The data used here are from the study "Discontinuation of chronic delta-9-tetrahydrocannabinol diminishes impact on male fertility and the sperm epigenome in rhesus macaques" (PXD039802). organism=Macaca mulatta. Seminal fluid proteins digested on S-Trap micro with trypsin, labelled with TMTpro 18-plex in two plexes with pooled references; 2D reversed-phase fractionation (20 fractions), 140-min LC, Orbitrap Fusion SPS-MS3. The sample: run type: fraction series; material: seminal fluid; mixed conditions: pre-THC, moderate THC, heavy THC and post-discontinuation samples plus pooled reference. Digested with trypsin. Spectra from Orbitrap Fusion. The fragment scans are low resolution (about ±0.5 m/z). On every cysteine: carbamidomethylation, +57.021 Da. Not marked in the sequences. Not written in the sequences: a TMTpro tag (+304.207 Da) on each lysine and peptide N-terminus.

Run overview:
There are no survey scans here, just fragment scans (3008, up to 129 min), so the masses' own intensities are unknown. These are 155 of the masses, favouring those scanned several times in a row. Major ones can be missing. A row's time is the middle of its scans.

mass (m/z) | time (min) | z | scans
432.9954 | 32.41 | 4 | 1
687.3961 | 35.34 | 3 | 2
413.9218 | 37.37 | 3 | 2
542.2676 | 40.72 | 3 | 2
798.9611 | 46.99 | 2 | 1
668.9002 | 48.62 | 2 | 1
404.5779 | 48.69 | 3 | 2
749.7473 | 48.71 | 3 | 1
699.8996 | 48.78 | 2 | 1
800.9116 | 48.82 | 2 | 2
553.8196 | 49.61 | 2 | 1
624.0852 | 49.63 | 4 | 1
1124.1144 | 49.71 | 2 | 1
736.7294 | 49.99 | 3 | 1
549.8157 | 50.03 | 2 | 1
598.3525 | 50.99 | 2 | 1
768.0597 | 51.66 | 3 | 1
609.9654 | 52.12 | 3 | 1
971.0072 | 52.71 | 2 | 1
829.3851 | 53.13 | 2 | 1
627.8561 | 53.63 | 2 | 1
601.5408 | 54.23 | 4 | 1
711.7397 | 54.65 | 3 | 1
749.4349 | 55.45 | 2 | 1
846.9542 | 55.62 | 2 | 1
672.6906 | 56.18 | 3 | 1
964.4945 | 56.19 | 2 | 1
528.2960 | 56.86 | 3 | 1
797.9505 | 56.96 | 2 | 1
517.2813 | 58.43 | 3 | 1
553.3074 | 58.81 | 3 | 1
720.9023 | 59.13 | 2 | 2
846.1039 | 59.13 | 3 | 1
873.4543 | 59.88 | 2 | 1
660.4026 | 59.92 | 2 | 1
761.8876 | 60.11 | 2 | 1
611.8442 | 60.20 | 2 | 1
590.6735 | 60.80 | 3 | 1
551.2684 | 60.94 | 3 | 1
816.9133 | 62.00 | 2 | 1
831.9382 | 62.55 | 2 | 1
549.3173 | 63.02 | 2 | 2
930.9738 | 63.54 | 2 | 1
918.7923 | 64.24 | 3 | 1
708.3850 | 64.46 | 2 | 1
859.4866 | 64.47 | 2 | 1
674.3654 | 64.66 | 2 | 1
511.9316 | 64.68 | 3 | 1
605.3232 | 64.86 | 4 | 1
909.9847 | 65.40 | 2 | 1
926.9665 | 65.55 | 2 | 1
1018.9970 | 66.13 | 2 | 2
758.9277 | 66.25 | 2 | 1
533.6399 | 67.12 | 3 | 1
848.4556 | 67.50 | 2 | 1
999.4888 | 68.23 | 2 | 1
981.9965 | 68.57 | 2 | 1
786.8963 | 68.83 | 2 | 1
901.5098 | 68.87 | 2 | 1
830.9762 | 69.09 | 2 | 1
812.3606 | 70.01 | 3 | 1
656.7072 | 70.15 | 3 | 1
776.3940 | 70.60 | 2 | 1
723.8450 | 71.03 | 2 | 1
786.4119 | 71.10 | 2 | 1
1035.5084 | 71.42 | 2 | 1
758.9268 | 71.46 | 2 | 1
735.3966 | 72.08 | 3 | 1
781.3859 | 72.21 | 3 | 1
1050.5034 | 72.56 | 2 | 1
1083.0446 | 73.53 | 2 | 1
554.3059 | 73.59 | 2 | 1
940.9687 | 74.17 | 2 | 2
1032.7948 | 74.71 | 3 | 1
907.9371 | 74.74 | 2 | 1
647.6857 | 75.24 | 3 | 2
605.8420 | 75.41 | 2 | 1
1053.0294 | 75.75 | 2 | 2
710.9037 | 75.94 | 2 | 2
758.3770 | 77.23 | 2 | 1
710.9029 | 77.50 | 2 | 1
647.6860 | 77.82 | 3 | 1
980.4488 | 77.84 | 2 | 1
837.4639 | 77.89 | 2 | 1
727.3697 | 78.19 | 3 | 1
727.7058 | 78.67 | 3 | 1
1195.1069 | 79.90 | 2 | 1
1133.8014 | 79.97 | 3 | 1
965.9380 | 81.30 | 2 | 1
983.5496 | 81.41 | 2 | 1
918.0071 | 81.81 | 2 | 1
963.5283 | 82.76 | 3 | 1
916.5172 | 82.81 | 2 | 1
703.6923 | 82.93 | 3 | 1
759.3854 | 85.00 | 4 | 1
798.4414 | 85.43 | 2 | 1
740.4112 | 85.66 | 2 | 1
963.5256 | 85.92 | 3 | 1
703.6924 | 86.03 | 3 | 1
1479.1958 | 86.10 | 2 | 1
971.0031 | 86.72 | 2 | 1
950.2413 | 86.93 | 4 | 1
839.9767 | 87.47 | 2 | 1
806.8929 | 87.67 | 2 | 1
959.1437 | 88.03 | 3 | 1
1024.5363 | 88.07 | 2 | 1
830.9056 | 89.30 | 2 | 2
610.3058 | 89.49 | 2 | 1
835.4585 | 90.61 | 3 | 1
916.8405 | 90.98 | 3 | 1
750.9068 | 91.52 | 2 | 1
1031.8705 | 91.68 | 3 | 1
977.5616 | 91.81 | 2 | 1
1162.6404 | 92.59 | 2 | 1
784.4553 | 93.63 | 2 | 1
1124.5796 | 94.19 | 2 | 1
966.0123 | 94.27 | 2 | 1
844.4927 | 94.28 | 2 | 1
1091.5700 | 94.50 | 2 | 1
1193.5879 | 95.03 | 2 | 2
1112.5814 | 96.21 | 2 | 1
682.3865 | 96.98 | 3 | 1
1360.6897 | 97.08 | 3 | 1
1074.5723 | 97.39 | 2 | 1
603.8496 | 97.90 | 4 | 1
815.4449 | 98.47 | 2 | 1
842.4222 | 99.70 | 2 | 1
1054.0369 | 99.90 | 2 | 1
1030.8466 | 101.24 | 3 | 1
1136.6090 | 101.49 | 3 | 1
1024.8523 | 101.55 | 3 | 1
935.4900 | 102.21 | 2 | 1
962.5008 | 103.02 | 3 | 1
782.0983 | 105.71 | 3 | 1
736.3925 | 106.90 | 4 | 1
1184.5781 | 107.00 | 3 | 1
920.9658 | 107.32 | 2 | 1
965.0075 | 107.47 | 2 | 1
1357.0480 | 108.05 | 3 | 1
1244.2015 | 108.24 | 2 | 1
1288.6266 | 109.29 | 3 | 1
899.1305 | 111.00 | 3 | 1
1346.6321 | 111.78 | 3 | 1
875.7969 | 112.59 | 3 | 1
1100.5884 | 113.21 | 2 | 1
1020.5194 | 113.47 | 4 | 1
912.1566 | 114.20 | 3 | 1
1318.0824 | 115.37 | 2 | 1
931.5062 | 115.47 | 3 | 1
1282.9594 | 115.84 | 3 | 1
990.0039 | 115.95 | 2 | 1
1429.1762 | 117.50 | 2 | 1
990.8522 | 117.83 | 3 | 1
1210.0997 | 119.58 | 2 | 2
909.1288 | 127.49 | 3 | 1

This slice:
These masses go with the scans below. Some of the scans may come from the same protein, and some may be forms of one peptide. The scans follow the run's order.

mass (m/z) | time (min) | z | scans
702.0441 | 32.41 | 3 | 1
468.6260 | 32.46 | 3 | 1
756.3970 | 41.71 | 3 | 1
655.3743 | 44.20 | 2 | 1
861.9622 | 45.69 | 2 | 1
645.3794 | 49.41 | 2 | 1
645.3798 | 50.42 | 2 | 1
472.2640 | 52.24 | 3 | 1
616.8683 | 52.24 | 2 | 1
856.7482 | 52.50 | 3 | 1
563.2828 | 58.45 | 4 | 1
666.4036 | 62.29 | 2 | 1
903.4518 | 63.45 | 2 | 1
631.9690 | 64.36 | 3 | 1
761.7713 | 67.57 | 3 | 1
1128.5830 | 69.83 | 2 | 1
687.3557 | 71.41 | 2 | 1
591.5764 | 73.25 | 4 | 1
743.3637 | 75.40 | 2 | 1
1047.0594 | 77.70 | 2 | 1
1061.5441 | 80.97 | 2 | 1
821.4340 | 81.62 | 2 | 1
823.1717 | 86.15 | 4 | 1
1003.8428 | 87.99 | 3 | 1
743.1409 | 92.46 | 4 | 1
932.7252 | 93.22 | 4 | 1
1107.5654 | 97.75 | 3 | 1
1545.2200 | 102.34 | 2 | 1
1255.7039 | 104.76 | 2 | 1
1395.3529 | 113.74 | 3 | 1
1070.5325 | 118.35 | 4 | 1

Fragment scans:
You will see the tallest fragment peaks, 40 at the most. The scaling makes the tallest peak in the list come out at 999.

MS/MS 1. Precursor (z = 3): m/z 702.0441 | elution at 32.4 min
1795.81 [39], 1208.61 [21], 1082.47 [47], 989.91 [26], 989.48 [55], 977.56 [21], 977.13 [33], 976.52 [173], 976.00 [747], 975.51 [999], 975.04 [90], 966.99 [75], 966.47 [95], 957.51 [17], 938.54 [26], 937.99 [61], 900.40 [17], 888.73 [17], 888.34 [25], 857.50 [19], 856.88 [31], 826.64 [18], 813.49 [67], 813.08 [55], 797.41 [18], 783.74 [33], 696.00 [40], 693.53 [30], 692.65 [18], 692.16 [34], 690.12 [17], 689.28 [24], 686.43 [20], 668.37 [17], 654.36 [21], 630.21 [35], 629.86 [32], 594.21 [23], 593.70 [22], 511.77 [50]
First choice: SSSSGSVGESSSKGPR
Confidence in the match: 90%
Assignments:
mz,ion
511.77,y7++
1208.61,y9
654.36,y10++
813.49,y14++
856.88,y15++
797.41,b6
1082.47,b9
888.34,b13++

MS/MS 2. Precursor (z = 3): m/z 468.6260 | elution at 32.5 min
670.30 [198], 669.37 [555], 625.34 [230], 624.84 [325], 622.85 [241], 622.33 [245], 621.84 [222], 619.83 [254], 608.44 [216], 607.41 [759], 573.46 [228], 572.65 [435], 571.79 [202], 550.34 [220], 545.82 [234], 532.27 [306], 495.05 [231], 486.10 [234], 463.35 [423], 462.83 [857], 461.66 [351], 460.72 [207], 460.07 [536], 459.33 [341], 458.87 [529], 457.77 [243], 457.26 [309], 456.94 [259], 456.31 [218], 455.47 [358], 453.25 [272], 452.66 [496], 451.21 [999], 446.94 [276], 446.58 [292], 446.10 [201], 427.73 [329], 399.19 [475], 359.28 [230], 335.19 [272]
First choice: QVHQGVK
Confidence in the match: 99%
Assignments:
mz,ion
451.21,y1
550.34,y2
607.41,y3
532.27,b2
669.37,b3
335.19,b3++
399.19,b4++
427.73,b5++
462.83,p-H2O+++
608.44,y3 13C
670.30,b3 13C

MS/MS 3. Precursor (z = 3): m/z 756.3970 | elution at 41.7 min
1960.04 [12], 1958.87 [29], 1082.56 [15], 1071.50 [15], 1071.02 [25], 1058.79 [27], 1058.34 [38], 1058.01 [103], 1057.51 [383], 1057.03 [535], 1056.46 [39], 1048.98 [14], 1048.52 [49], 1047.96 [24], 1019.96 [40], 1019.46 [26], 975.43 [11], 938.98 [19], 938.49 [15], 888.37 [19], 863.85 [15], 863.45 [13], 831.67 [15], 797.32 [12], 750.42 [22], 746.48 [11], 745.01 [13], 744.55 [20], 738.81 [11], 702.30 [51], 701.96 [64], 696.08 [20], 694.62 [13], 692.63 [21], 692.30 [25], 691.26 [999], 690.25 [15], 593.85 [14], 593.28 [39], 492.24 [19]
First choice: SSSSGSVGESSSKGPRY
Confidence in the match: 90%
Assignments:
mz,ion
593.28,y8++
1082.56,b9
750.42,p-H2O+++

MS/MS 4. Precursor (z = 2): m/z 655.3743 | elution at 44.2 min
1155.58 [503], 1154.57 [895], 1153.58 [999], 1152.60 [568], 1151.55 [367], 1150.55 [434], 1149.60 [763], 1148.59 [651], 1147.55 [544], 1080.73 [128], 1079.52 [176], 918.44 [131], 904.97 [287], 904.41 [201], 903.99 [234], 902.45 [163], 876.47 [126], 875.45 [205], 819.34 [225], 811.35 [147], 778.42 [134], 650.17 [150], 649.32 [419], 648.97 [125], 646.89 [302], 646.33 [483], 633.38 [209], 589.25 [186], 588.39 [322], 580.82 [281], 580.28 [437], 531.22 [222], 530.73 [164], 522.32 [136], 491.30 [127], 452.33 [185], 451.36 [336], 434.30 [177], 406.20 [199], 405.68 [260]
First choice: SVGLGTASTGR
Confidence in the match: 90%
Assignments:
mz,ion
649.32,y7
918.44,y10
633.38,a4
491.30,b2 or y5
819.34,y9 or b6
646.33,p-H2O++
650.17,y7 13C

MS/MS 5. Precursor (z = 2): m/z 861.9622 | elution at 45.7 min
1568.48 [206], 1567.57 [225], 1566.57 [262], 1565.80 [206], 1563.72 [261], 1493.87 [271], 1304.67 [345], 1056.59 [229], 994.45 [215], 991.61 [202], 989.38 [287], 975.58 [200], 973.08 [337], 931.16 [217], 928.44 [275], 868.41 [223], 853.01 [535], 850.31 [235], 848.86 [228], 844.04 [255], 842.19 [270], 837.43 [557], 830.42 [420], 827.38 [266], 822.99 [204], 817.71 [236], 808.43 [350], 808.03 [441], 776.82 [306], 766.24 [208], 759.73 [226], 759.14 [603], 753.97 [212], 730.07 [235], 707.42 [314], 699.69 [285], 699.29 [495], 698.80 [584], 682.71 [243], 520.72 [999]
First choice: NSYSVSNSEK
Confidence in the match: 45%
Assignments:
mz,ion
868.41,y5
1304.67,y9
1056.59,b7
837.43,b5-H2O
853.01,p-H2O++

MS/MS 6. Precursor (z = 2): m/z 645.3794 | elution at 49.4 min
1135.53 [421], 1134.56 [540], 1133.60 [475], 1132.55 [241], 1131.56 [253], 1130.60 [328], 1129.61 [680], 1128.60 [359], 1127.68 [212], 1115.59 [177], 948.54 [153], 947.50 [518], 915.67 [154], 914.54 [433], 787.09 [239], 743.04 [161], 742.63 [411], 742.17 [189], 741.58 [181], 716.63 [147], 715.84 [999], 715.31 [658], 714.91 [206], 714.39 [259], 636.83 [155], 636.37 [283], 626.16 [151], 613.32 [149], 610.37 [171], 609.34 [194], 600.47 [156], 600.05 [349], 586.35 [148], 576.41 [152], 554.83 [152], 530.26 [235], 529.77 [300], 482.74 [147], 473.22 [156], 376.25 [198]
First choice: ASISGGGLPAR
Confidence in the match: 90%
Assignments:
mz,ion
714.39,y8
914.54,y10
376.25,b1
576.41,b3
947.50,b8
1115.59,b10
636.37,p-H2O++
915.67,y10 13C
948.54,b8 13C

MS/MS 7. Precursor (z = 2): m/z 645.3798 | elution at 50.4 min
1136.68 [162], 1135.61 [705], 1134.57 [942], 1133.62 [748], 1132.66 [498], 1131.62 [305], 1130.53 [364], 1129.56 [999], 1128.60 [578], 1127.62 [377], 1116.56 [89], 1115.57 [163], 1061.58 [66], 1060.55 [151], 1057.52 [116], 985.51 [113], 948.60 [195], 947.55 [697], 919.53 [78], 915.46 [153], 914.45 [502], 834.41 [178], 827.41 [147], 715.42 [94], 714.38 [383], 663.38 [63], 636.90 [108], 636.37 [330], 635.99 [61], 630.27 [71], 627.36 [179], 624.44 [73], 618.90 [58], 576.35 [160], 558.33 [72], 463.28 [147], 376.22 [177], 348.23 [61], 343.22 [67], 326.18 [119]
The same precursor as scan 6. The peaks in common include that scan's b1, b3, b8, b10, y8 and y10.
First choice: ASISGGGLPAR
Confidence in the match: 99%
Assignments:
mz,ion
343.22,y3
627.36,y7
714.38,y8
827.41,y9
914.45,y10
376.22,b1
463.28,b2
576.35,b3
663.38,b4
834.41,b7
947.55,b8
1115.57,b10
326.18,y3-NH3
558.33,b3-H2O
348.23,a1
919.53,a8
636.37,p-H2O++
715.42,y8 13C
915.46,y10 13C
948.60,b8 13C
1116.56,b10 13C

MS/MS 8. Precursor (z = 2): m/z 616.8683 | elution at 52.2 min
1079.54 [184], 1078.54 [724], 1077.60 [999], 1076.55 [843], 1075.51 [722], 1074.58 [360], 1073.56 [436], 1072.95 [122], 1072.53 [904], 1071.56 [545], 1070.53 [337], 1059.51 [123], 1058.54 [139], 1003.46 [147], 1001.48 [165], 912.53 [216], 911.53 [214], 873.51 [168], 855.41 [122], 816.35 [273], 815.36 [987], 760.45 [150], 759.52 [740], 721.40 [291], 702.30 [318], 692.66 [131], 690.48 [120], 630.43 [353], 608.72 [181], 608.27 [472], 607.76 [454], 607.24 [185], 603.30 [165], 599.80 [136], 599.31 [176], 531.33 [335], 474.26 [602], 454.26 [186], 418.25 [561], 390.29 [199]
First choice: ILVENQGR
Confidence in the match: 99%
Assignments:
mz,ion
474.26,y4
603.30,y5
702.30,y6
815.36,y7
418.25,b1
531.33,b2
630.43,b3
759.52,b4
873.51,b5
1001.48,b6
1058.54,b7
855.41,b5-H2O
390.29,a1
607.76,p-H2O++
760.45,b4 13C
816.35,y7 13C

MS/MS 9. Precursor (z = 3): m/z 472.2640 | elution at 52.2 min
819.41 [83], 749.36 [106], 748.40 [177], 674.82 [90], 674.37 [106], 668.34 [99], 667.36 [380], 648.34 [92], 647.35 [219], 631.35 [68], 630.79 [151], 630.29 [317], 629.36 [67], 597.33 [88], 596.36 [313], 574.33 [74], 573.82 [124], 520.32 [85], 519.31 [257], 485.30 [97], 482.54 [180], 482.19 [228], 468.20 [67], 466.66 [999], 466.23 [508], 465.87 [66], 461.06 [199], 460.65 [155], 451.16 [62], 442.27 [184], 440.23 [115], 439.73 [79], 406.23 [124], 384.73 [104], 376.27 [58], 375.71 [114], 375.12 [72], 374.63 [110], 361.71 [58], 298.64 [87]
First choice: YQATQLHLH
Confidence in the match: 99%
Assignments:
mz,ion
406.23,y3
519.31,y4
647.35,y5
748.40,y6
374.63,y6++
819.41,y7
468.20,b1
596.36,b2
667.36,b3
384.73,b4++
573.82,b7++
630.29,b8++
375.71,b4-H2O++
439.73,b5-H2O++
440.23,a1
466.23,p-H2O+++
520.32,y4 13C
597.33,b2 13C
648.34,y5 13C
668.34,b3 13C
749.36,y6 13C

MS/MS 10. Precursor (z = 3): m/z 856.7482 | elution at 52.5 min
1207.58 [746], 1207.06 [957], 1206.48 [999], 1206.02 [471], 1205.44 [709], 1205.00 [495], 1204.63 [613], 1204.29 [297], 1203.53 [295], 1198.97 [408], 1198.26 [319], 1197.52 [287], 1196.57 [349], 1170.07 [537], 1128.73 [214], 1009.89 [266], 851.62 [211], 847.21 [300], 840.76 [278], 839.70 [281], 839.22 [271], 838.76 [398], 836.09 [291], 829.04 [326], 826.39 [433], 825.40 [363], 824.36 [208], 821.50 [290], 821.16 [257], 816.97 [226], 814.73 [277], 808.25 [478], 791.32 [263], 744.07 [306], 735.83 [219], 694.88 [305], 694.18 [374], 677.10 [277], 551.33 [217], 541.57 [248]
First choice: SCCEEQNKVNCFQTR
Confidence in the match: 90%
Assignments:
mz,ion
551.33,y4
825.40,y6
735.83,y9++
1009.89,b11++

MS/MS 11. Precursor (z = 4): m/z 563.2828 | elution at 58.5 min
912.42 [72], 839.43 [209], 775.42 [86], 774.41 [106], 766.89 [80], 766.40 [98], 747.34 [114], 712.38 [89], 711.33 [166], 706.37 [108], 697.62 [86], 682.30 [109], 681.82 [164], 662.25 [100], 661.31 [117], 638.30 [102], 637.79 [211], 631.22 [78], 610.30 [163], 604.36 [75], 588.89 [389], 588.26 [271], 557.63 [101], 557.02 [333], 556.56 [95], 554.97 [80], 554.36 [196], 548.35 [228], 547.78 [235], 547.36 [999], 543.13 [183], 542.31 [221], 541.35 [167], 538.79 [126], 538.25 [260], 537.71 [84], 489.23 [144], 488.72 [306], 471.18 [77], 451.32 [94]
First choice: SGVYQHVTGEMM[+15.9949]GGHAIR
Confidence in the match: 80%
Other candidates: SGVYQHVTGEM[+15.9949]MGGHAIR (20%)
Too few site-determining ions to place the modification firmly.
Assignments (top candidate):
mz,ion
610.30,y6
537.71,y10++
588.26,y11++
637.79,y12++
706.37,y13++
471.18,y13+++
711.33,b4
839.43,b5
488.72,b6++
681.82,b10++
747.34,b11++
712.38,b4 13C

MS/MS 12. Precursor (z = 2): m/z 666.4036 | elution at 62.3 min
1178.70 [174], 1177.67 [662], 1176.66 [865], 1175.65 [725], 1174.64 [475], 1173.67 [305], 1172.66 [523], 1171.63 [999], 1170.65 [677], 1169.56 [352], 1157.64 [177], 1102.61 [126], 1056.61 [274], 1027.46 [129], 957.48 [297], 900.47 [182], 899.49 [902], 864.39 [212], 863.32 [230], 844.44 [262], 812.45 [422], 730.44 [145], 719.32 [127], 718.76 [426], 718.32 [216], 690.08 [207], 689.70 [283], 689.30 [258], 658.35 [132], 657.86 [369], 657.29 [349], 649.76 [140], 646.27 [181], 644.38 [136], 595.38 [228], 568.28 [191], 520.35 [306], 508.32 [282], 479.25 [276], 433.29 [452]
First choice: QSPINIVTR
Confidence in the match: 99%
Assignments:
mz,ion
812.45,y7
899.49,y8
433.29,b1
520.35,b2
730.44,b4
844.44,b5
957.48,b6
1056.61,b7
1157.64,b8
657.29,p-H2O++
900.47,y8 13C

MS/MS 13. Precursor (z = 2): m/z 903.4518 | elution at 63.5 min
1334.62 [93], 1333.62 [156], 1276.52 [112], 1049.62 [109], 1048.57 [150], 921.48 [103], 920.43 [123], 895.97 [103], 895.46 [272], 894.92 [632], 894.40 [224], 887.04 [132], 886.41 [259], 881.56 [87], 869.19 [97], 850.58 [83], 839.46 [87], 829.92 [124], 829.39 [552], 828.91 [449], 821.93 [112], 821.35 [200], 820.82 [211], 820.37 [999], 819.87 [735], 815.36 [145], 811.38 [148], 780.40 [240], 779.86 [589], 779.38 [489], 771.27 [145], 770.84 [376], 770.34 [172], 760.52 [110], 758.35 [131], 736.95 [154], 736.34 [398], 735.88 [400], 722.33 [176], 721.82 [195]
First choice: QTWTVQNNGHSVM
Confidence in the match: 99%
Assignments:
mz,ion
758.35,y7
886.41,y8
920.43,b5
1048.57,b6
1276.52,b8
1333.62,b9
735.88,b10++
779.38,b11++
828.91,b12++
894.40,p-H2O++
1049.62,b6 13C
1334.62,b9 13C

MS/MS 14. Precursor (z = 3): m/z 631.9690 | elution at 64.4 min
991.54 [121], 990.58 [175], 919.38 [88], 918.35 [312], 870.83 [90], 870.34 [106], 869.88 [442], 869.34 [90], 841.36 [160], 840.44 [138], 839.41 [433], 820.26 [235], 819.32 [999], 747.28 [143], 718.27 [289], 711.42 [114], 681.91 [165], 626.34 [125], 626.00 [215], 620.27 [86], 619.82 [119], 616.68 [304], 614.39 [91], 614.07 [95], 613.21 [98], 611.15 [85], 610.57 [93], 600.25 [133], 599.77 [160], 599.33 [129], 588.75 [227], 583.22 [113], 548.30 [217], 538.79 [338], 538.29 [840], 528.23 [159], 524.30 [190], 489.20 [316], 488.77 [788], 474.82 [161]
First choice: SGVYQHVTGEMMGGH
Confidence in the match: 99%
Assignments:
mz,ion
718.27,y7
819.32,y8
918.35,y9
528.23,y10++
548.30,b3
711.42,b4
839.41,b5
488.77,b6++
538.29,b7++
588.75,b8++
681.91,b10++
747.28,b11++
841.36,b13++
869.88,b14++
626.00,p-H2O+++
820.26,y8 13C
840.44,b5 13C
919.38,y9 13C

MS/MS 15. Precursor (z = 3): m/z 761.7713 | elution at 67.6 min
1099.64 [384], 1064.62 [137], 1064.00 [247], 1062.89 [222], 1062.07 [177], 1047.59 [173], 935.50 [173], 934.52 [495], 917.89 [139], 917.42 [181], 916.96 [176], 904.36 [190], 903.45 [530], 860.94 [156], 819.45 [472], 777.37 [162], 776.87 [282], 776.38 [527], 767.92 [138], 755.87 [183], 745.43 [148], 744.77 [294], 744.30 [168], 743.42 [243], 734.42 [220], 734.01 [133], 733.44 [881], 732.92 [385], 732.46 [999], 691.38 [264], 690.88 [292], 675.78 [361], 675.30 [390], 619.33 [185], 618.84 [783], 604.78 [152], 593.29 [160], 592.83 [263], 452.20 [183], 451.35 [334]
First choice: NGVAQEPVHLDSPAIK
Confidence in the match: 99%
Assignments:
mz,ion
451.35,y1
732.46,y4
934.52,y6
1047.59,y7
592.83,y8++
690.88,y10++
903.45,b6
1099.64,b8
618.84,b9++
675.30,b10++
732.92,b11++
776.38,b12++
860.94,b14++
916.96,b15++
819.45,y5 or y12++
904.36,b6 13C
935.50,y6 13C

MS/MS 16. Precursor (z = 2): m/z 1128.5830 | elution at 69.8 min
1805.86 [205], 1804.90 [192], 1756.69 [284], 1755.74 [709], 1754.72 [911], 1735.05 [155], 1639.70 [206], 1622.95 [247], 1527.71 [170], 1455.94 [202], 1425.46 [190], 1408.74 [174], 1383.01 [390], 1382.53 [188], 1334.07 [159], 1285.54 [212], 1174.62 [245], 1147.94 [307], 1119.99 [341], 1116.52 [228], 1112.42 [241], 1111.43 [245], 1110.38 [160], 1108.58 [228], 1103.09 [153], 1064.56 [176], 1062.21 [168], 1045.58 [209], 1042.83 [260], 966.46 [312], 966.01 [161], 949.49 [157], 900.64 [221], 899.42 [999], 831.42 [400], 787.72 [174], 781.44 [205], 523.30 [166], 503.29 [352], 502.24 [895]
First choice: FAGSNSGNTATLTIDGAQAR
Confidence in the match: 90%
Assignments:
mz,ion
502.24,y5
831.42,y8
1045.58,y10
1116.52,y11
1804.90,y19
523.30,b2
781.44,b5
1425.46,b12
1639.70,b14
1754.72,b15
1408.74,b12-NH3
1622.95,b14-NH3
1119.99,p-H2O++
503.29,y5 13C
1755.74,b15 13C
1805.86,y19 13C

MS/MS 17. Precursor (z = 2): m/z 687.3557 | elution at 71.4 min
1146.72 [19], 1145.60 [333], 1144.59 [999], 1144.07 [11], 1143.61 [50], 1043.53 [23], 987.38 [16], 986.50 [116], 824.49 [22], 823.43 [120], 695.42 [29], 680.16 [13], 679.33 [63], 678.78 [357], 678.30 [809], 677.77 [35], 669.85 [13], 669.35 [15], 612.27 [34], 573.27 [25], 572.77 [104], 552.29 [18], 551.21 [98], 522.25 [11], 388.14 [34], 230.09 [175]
First choice: NYLQYGTPN
Confidence in the match: 99%
Assignments:
mz,ion
230.09,y2
388.14,y4
551.21,y5
695.42,b3
823.43,b4
986.50,b5
1043.53,b6
1144.59,b7
678.30,p-H2O++
552.29,y5 13C
824.49,b4 13C
987.38,b5 13C
1145.60,b7 13C

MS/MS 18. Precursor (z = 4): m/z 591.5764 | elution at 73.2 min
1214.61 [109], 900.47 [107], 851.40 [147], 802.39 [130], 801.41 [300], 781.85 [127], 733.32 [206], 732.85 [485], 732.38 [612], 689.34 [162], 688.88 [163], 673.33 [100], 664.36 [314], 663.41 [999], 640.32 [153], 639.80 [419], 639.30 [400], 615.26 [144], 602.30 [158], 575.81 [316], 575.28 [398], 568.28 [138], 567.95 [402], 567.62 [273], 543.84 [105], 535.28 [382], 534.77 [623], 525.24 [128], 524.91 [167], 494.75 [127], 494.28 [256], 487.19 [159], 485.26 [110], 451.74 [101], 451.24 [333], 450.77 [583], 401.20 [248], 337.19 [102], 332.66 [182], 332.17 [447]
First choice: APEAQVSVQPNFQPDK
Confidence in the match: 99%
Assignments:
mz,ion
451.24,y1
663.41,y3
332.17,y3++
575.28,y7++
639.80,y8++
688.88,y9++
732.38,y10++
781.85,y11++
602.30,b3
673.33,b4
337.19,b4++
801.41,b5
401.20,b5++
900.47,b6
494.28,b7++
543.84,b8++
1214.61,b9
851.40,b13++
534.77,b8-H2O++
664.36,y3 13C
802.39,b5 13C

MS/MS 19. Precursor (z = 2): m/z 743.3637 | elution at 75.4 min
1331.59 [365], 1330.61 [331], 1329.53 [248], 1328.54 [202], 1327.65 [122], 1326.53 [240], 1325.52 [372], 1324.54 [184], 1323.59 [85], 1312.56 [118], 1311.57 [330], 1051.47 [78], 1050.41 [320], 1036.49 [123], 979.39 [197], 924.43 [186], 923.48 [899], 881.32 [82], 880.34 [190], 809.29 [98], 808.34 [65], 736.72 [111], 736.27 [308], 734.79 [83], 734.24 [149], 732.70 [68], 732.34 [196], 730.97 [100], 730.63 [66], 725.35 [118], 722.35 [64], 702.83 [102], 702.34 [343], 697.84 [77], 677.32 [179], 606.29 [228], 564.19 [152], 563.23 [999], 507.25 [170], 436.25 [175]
First choice: MAVAMDLCDR
Confidence in the match: 99%
Assignments:
mz,ion
563.23,y4
809.29,y6
880.34,y7
979.39,y8
1050.41,y9
436.25,b1
507.25,b2
606.29,b3
677.32,b4
808.34,b5
923.48,b6
1036.49,b7
1311.57,b9
734.24,p-H2O++
564.19,y4 13C
881.32,y7 13C
924.43,b6 13C
1051.47,y9 13C
1312.56,b9 13C

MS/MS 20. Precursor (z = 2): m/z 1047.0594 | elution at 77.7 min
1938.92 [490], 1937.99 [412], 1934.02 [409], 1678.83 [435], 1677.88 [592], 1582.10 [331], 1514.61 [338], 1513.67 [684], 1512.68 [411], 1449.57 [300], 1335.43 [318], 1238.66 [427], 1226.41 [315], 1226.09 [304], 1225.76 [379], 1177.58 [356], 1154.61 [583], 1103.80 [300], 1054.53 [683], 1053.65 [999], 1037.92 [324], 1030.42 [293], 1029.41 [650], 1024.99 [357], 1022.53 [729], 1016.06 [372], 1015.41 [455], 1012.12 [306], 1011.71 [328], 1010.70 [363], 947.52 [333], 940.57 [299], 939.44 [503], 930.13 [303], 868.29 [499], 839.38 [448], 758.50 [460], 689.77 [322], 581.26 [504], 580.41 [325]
First choice: YLGSLTTPTCDEK
Confidence in the match: 90%
Assignments:
mz,ion
580.41,y2
1053.65,y6
1154.61,y7
1512.68,y11
581.26,b2
939.44,b6
1238.66,b9
1513.67,b11
1022.53,b7-H2O
1037.92,p-H2O++
940.57,b6 13C
1054.53,y6 13C
1514.61,b11 13C

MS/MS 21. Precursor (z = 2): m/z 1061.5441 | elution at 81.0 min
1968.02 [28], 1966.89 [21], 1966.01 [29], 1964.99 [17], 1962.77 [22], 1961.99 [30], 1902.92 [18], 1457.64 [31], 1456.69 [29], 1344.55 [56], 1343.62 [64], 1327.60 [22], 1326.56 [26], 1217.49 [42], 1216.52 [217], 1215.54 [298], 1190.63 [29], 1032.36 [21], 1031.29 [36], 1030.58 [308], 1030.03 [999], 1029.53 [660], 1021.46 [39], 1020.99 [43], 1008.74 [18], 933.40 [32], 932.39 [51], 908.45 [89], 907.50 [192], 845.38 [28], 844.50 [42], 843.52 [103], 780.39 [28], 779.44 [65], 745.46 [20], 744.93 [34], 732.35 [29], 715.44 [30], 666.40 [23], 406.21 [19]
First choice: TM[+15.9949]LLQPGESLGSYSYR
Confidence in the match: 90%
Assignments:
mz,ion
732.35,y6
845.38,y7
932.39,y8
1215.54,y11
1343.62,y12
1456.69,y13
406.21,b1
666.40,b3
779.44,b4
907.50,b5
1190.63,b8
1326.56,y12-NH3
780.39,b4 13C
908.45,b5 13C
933.40,y8 13C
1216.52,y11 13C
1327.60,y12-NH3 13C
1344.55,y12 13C
1457.64,y13 13C

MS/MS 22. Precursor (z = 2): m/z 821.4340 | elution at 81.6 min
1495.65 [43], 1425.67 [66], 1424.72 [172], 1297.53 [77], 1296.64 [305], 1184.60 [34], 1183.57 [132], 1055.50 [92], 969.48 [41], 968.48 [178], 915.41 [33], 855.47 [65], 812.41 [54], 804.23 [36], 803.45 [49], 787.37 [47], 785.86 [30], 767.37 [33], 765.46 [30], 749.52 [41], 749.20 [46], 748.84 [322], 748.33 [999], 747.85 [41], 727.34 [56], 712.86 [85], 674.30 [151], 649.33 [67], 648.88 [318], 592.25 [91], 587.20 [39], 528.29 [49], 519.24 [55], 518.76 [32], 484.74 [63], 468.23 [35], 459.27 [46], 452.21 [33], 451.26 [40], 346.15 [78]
First choice: YCVQLSQIQAQ
Confidence in the match: 99%
Assignments:
mz,ion
346.15,y3
459.27,y4
587.20,y5
674.30,y6
787.37,y7
915.41,y8
468.23,b1
727.34,b3
855.47,b4
968.48,b5
1055.50,b6
1183.57,b7
1296.64,b8
1424.72,b9
1495.65,b10
812.41,p-H2O++
969.48,b5 13C
1184.60,b7 13C
1297.53,b8 13C
1425.67,b9 13C

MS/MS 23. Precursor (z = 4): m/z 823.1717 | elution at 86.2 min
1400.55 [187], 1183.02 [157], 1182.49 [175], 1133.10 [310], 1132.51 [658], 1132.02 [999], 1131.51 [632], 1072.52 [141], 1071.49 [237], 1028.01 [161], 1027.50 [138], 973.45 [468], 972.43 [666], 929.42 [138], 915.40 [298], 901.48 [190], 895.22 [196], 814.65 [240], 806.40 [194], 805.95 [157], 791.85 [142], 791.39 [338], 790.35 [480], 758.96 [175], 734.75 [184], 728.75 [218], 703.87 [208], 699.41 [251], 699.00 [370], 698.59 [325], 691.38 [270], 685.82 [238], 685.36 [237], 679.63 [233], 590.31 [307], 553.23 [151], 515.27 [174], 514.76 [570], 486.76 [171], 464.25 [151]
First choice: AVDTVHTPEAAANFELTFVGPQHAGSYR
Confidence in the match: 99%
Assignments:
mz,ion
553.23,y5
915.40,y8
972.43,y9
486.76,y9++
1071.49,y10
679.63,y19+++
1132.02,y21++
1182.49,y22++
590.31,b3
691.38,b4
790.35,b5
514.76,b7++
699.00,b11++
791.85,b13++
929.42,b15++
1027.50,b17-H2O++
464.25,b6++ or y4-H2O
973.45,y9 13C
1072.52,y10 13C

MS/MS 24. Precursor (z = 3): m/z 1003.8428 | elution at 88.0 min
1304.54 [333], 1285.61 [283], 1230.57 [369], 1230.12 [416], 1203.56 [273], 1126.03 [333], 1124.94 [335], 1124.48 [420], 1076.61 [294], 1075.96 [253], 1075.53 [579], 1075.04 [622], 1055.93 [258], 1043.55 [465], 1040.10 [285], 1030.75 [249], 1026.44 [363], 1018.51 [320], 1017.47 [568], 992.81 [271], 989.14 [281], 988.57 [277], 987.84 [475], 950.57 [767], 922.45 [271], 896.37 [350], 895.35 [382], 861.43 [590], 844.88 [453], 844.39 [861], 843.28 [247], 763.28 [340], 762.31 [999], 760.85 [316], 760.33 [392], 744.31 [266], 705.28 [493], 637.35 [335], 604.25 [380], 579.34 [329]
First choice: ALSGSTEPCAQLSVSSIGVVGTAEDNR
Confidence in the match: 90%
Assignments:
mz,ion
604.25,y5
705.28,y6
762.31,y7
861.43,y8
1017.47,y10
1304.54,y13
1030.75,y20++
950.57,b7
1075.04,b19++
1124.48,b20++
1203.56,b22++
744.31,y7-H2O
843.28,y8-H2O
1230.12,b23-H2O++
922.45,a7
844.39,b14-H2O++ or y8-NH3
763.28,y7 13C
1018.51,y10 13C

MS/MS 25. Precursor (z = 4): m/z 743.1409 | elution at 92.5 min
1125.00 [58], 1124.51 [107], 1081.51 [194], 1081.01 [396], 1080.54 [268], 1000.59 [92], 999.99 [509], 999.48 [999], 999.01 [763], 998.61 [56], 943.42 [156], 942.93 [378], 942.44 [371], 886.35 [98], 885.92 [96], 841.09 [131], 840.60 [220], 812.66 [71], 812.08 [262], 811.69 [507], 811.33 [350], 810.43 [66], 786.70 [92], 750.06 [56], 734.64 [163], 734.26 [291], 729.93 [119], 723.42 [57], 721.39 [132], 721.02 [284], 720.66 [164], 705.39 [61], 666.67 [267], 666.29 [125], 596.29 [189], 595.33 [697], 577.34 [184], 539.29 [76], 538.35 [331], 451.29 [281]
First choice: SVSVVETDYDHYALLYSQGSK
Confidence in the match: 90%
Assignments:
mz,ion
451.29,y1
538.35,y2
595.33,y3
723.42,y4
810.43,y5
886.35,b13++
942.93,b14++
999.48,b15++
1081.01,b16++
1124.51,b17++
577.34,y3-H2O
705.39,y4-H2O
539.29,y2 13C
596.29,y3 13C

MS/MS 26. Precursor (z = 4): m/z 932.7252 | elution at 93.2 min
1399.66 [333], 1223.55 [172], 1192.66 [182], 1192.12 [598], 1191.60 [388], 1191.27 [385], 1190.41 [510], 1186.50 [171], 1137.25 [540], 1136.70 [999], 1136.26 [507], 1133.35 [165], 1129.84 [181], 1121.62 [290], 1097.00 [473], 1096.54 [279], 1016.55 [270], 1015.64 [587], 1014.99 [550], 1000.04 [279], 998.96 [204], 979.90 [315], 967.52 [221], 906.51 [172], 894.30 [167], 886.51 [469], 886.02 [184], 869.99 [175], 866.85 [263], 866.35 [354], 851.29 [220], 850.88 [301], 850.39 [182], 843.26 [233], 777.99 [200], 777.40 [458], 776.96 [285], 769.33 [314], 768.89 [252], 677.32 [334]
First choice: SVSVVETDYDHYALLYSQGSKGPGEDFR
Confidence in the match: 90%
Assignments:
mz,ion
777.40,y7
979.90,y15++
1014.99,y16++
1097.00,y17++
869.99,y20+++
1121.62,b8
1399.66,b10
768.89,b11++
850.39,b12++
886.02,b13++
998.96,b15++
1136.26,b26+++
677.32,b4 or y16+++

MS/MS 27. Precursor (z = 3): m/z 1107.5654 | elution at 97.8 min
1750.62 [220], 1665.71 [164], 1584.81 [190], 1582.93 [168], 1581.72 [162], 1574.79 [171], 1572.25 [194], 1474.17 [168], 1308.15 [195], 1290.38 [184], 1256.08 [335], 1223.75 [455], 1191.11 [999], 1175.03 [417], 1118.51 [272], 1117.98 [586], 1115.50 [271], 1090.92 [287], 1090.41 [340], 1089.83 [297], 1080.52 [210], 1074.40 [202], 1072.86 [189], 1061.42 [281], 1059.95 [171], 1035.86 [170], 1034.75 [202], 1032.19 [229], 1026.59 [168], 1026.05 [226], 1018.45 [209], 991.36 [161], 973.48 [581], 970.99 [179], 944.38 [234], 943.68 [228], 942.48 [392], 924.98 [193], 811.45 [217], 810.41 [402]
Relative to scan 25, the neutral mass is about 351.14 Da heavier. Recurring here: scan 25's y5. Shifted by that mass, divided by the ion's charge: that scan's b13++ to 1061.42 (b16++ here), b15++ to 1175.03 (b18++ here).
First choice: STYSVSVVETDYDHYALLYSQGSK
Confidence in the match: 90%
Assignments:
mz,ion
810.41,y5
973.48,y6
924.98,y13++
1750.62,b13
944.38,b14++
1026.05,b15++
1061.42,b16++
1117.98,b17++
1175.03,b18++
1256.08,b19++
811.45,y5 13C

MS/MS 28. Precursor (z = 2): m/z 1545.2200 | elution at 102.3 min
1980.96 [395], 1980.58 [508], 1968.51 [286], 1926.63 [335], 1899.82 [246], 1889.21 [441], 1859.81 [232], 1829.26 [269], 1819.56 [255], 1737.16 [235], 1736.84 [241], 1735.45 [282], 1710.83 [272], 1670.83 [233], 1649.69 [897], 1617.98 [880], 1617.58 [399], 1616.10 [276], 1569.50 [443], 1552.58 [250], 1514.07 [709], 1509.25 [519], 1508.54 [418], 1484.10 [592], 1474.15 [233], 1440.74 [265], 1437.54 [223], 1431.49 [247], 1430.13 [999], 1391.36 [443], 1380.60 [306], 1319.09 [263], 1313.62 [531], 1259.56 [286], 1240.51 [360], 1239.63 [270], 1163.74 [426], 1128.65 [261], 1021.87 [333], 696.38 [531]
First choice: ITFQESETLSPGDSFSTFDTPYCR
Confidence in the match: 90%
Assignments:
mz,ion
696.38,y5
1380.60,y11
1552.58,y13
1649.69,y14
1736.84,y15
1240.51,b8
1440.74,b10

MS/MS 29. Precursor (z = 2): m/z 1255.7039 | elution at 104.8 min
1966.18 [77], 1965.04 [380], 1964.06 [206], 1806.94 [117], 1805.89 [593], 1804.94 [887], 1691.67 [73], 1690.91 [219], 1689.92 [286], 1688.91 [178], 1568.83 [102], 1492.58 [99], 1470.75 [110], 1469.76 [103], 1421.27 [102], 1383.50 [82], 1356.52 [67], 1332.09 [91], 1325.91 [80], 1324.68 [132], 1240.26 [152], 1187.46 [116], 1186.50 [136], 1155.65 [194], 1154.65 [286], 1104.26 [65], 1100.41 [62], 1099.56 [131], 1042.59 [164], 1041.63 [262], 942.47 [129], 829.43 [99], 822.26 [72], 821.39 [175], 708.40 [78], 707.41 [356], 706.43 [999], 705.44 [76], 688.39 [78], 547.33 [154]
First choice: EIPGGALVLVASYDDPGTK
Confidence in the match: 99%
Assignments:
mz,ion
706.43,y4
821.39,y5
1099.56,y7
1186.50,y8
1356.52,y10
1469.76,y11
1568.83,y12
1964.06,y17
547.33,b2
829.43,b6
942.47,b7
1041.63,b8
1154.65,b9
1324.68,b11
1689.92,b14
1804.94,b15
688.39,y4-H2O
707.41,y4 13C
822.26,y5 13C
1042.59,b8 13C
1100.41,y7 13C
1155.65,b9 13C
1187.46,y8 13C
1470.75,y11 13C
1690.91,b14 13C
1805.89,b15 13C

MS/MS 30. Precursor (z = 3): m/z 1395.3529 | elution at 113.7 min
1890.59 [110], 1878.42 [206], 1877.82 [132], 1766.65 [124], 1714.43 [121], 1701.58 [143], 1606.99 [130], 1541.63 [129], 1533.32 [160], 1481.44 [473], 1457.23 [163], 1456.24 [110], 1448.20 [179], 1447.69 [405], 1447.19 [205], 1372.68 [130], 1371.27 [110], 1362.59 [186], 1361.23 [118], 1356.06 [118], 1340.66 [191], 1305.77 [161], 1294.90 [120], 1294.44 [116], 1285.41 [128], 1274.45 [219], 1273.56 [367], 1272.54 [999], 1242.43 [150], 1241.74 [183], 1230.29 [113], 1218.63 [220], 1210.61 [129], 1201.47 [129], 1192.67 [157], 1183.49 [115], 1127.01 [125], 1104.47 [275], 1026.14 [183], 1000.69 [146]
First choice: LHDNENAWSGDSAPVELILSDETLPAPEFTAEPASR selected as M+1
Confidence in the match: 60%
Assignments:
mz,ion
1104.47,y10
1272.54,y12
1241.74,y23++
1701.58,b13
1127.01,b18++
1183.49,b19++
1456.24,b24++
1877.82,b32++
1447.19,b24-H2O++
1273.56,y12 13C

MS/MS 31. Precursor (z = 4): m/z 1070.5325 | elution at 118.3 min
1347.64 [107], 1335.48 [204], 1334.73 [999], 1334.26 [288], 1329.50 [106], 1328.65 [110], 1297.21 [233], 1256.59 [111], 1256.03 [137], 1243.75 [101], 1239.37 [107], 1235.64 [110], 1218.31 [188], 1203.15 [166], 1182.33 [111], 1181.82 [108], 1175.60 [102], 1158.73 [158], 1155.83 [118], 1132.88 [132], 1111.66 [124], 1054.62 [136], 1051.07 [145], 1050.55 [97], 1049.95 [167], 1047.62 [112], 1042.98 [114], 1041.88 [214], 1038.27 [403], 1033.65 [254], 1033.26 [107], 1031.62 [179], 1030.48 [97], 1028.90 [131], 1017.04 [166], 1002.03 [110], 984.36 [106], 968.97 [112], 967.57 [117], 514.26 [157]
First choice: no peptide assigned

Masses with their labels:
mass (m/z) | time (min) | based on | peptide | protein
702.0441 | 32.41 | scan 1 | SSSSGSVGESSSKGPR | KRT10 of Homo sapiens (or a close relative), a contaminant
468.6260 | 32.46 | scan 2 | QVHQGVK | CPD
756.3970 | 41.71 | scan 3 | SSSSGSVGESSSKGPRY | KRT10 of Homo sapiens (or a close relative), a contaminant
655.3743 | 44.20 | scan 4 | SVGLGTASTGR | GLB1L3
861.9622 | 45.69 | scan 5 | NSYSVSNSEK (only a guess) | CTSB, if the peptide is right
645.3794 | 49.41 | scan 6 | ASISGGGLPAR | CA4
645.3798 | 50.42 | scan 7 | ASISGGGLPAR | CA4
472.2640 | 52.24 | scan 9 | YQATQLHLH | CA4
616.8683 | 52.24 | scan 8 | ILVENQGR | GLB1L3
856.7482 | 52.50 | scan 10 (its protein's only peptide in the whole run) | SCCEEQNKVNCFQTR | AFM (rests on one peptide)
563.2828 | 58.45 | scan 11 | SGVYQHVTGEMM[+15.9949]GGHAIR (site uncertain) | CTSB
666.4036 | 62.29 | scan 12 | QSPINIVTR | CA4
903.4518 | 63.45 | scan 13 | QTWTVQNNGHSVM | CA4
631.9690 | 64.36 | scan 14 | SGVYQHVTGEMMGGH | CTSB
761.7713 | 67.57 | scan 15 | NGVAQEPVHLDSPAIK | A1BG
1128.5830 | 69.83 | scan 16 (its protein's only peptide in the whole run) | FAGSNSGNTATLTIDGAQAR | IGLV3-14 (rests on one peptide)
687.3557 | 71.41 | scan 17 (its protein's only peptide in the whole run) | NYLQYGTPN | DEFB129 (rests on one peptide)
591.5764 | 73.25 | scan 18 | APEAQVSVQPNFQPDK | PTGDS
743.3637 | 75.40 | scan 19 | MAVAMDLCDR | Sialate O-acetylesterase (G7NCV8)
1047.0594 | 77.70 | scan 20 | YLGSLTTPTCDEK | CA4
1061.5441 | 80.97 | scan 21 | TM[+15.9949]LLQPGESLGSYSYR | PTGDS
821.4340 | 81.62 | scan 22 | YCVQLSQIQAQ | KRT10 of Homo sapiens (or a close relative), a contaminant
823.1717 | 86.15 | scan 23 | AVDTVHTPEAAANFELTFVGPQHAGSYR | A1BG
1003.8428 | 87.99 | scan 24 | ALSGSTEPCAQLSVSSIGVVGTAEDNR | DDT
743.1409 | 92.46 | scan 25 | SVSVVETDYDHYALLYSQGSK | PTGDS
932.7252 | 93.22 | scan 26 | SVSVVETDYDHYALLYSQGSKGPGEDFR | PTGDS
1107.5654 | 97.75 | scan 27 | STYSVSVVETDYDHYALLYSQGSK | PTGDS
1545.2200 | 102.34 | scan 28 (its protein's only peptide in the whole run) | ITFQESETLSPGDSFSTFDTPYCR | NIT2 (rests on one peptide)
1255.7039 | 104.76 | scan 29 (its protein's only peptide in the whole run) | EIPGGALVLVASYDDPGTK | FAM3D (rests on one peptide)
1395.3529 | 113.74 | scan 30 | LHDNENAWSGDSAPVELILSDETLPAPEFTAEPASR selected as M+1 (uncertain) | A1BG, if the peptide is right
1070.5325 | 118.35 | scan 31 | no label | -

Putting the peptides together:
- Scans 1, 3 and 22: 3 peptides of Keratin, type I cytoskeletal 10 (KRT10, P13645, Homo sapiens), a common contaminant. These scans cover residues 400-410 and 568-584 of its 584 residues.
- Scans 4 and 8: 2 peptides of Beta-galactosidase (GLB1L3, I0FGL5). These scans cover residues 65-75 and 507-514 of its 653 residues.
- Scans 6, 7, 9, 12, 13 and 20: 5 peptides of Carbonic anhydrase (CA4, F6PNY6). These scans cover residues 159-167, 187-199, 206-225 and 379-391 of its 471 residues.
- Scans 11 and 14: 2 peptides of Cathepsin B (CTSB, A0A5F7ZQG5). These scans cover residues 264-281 of its 453 residues. Scan 5 may belong here too.
- Scans 15 and 23: 2 peptides of Alpha-1-B glycoprotein (A1BG, F7FJQ0). These scans cover residues 111-126 and 495-522 of its 549 residues. Scan 30 may belong here too.
- Scans 18, 21, 25, 26 and 27: 5 peptides of Prostaglandin-H2 D-isomerase (PTGDS, F7EEW0). These scans cover residues 23-38, 93-108 and 114-144 of its 190 residues.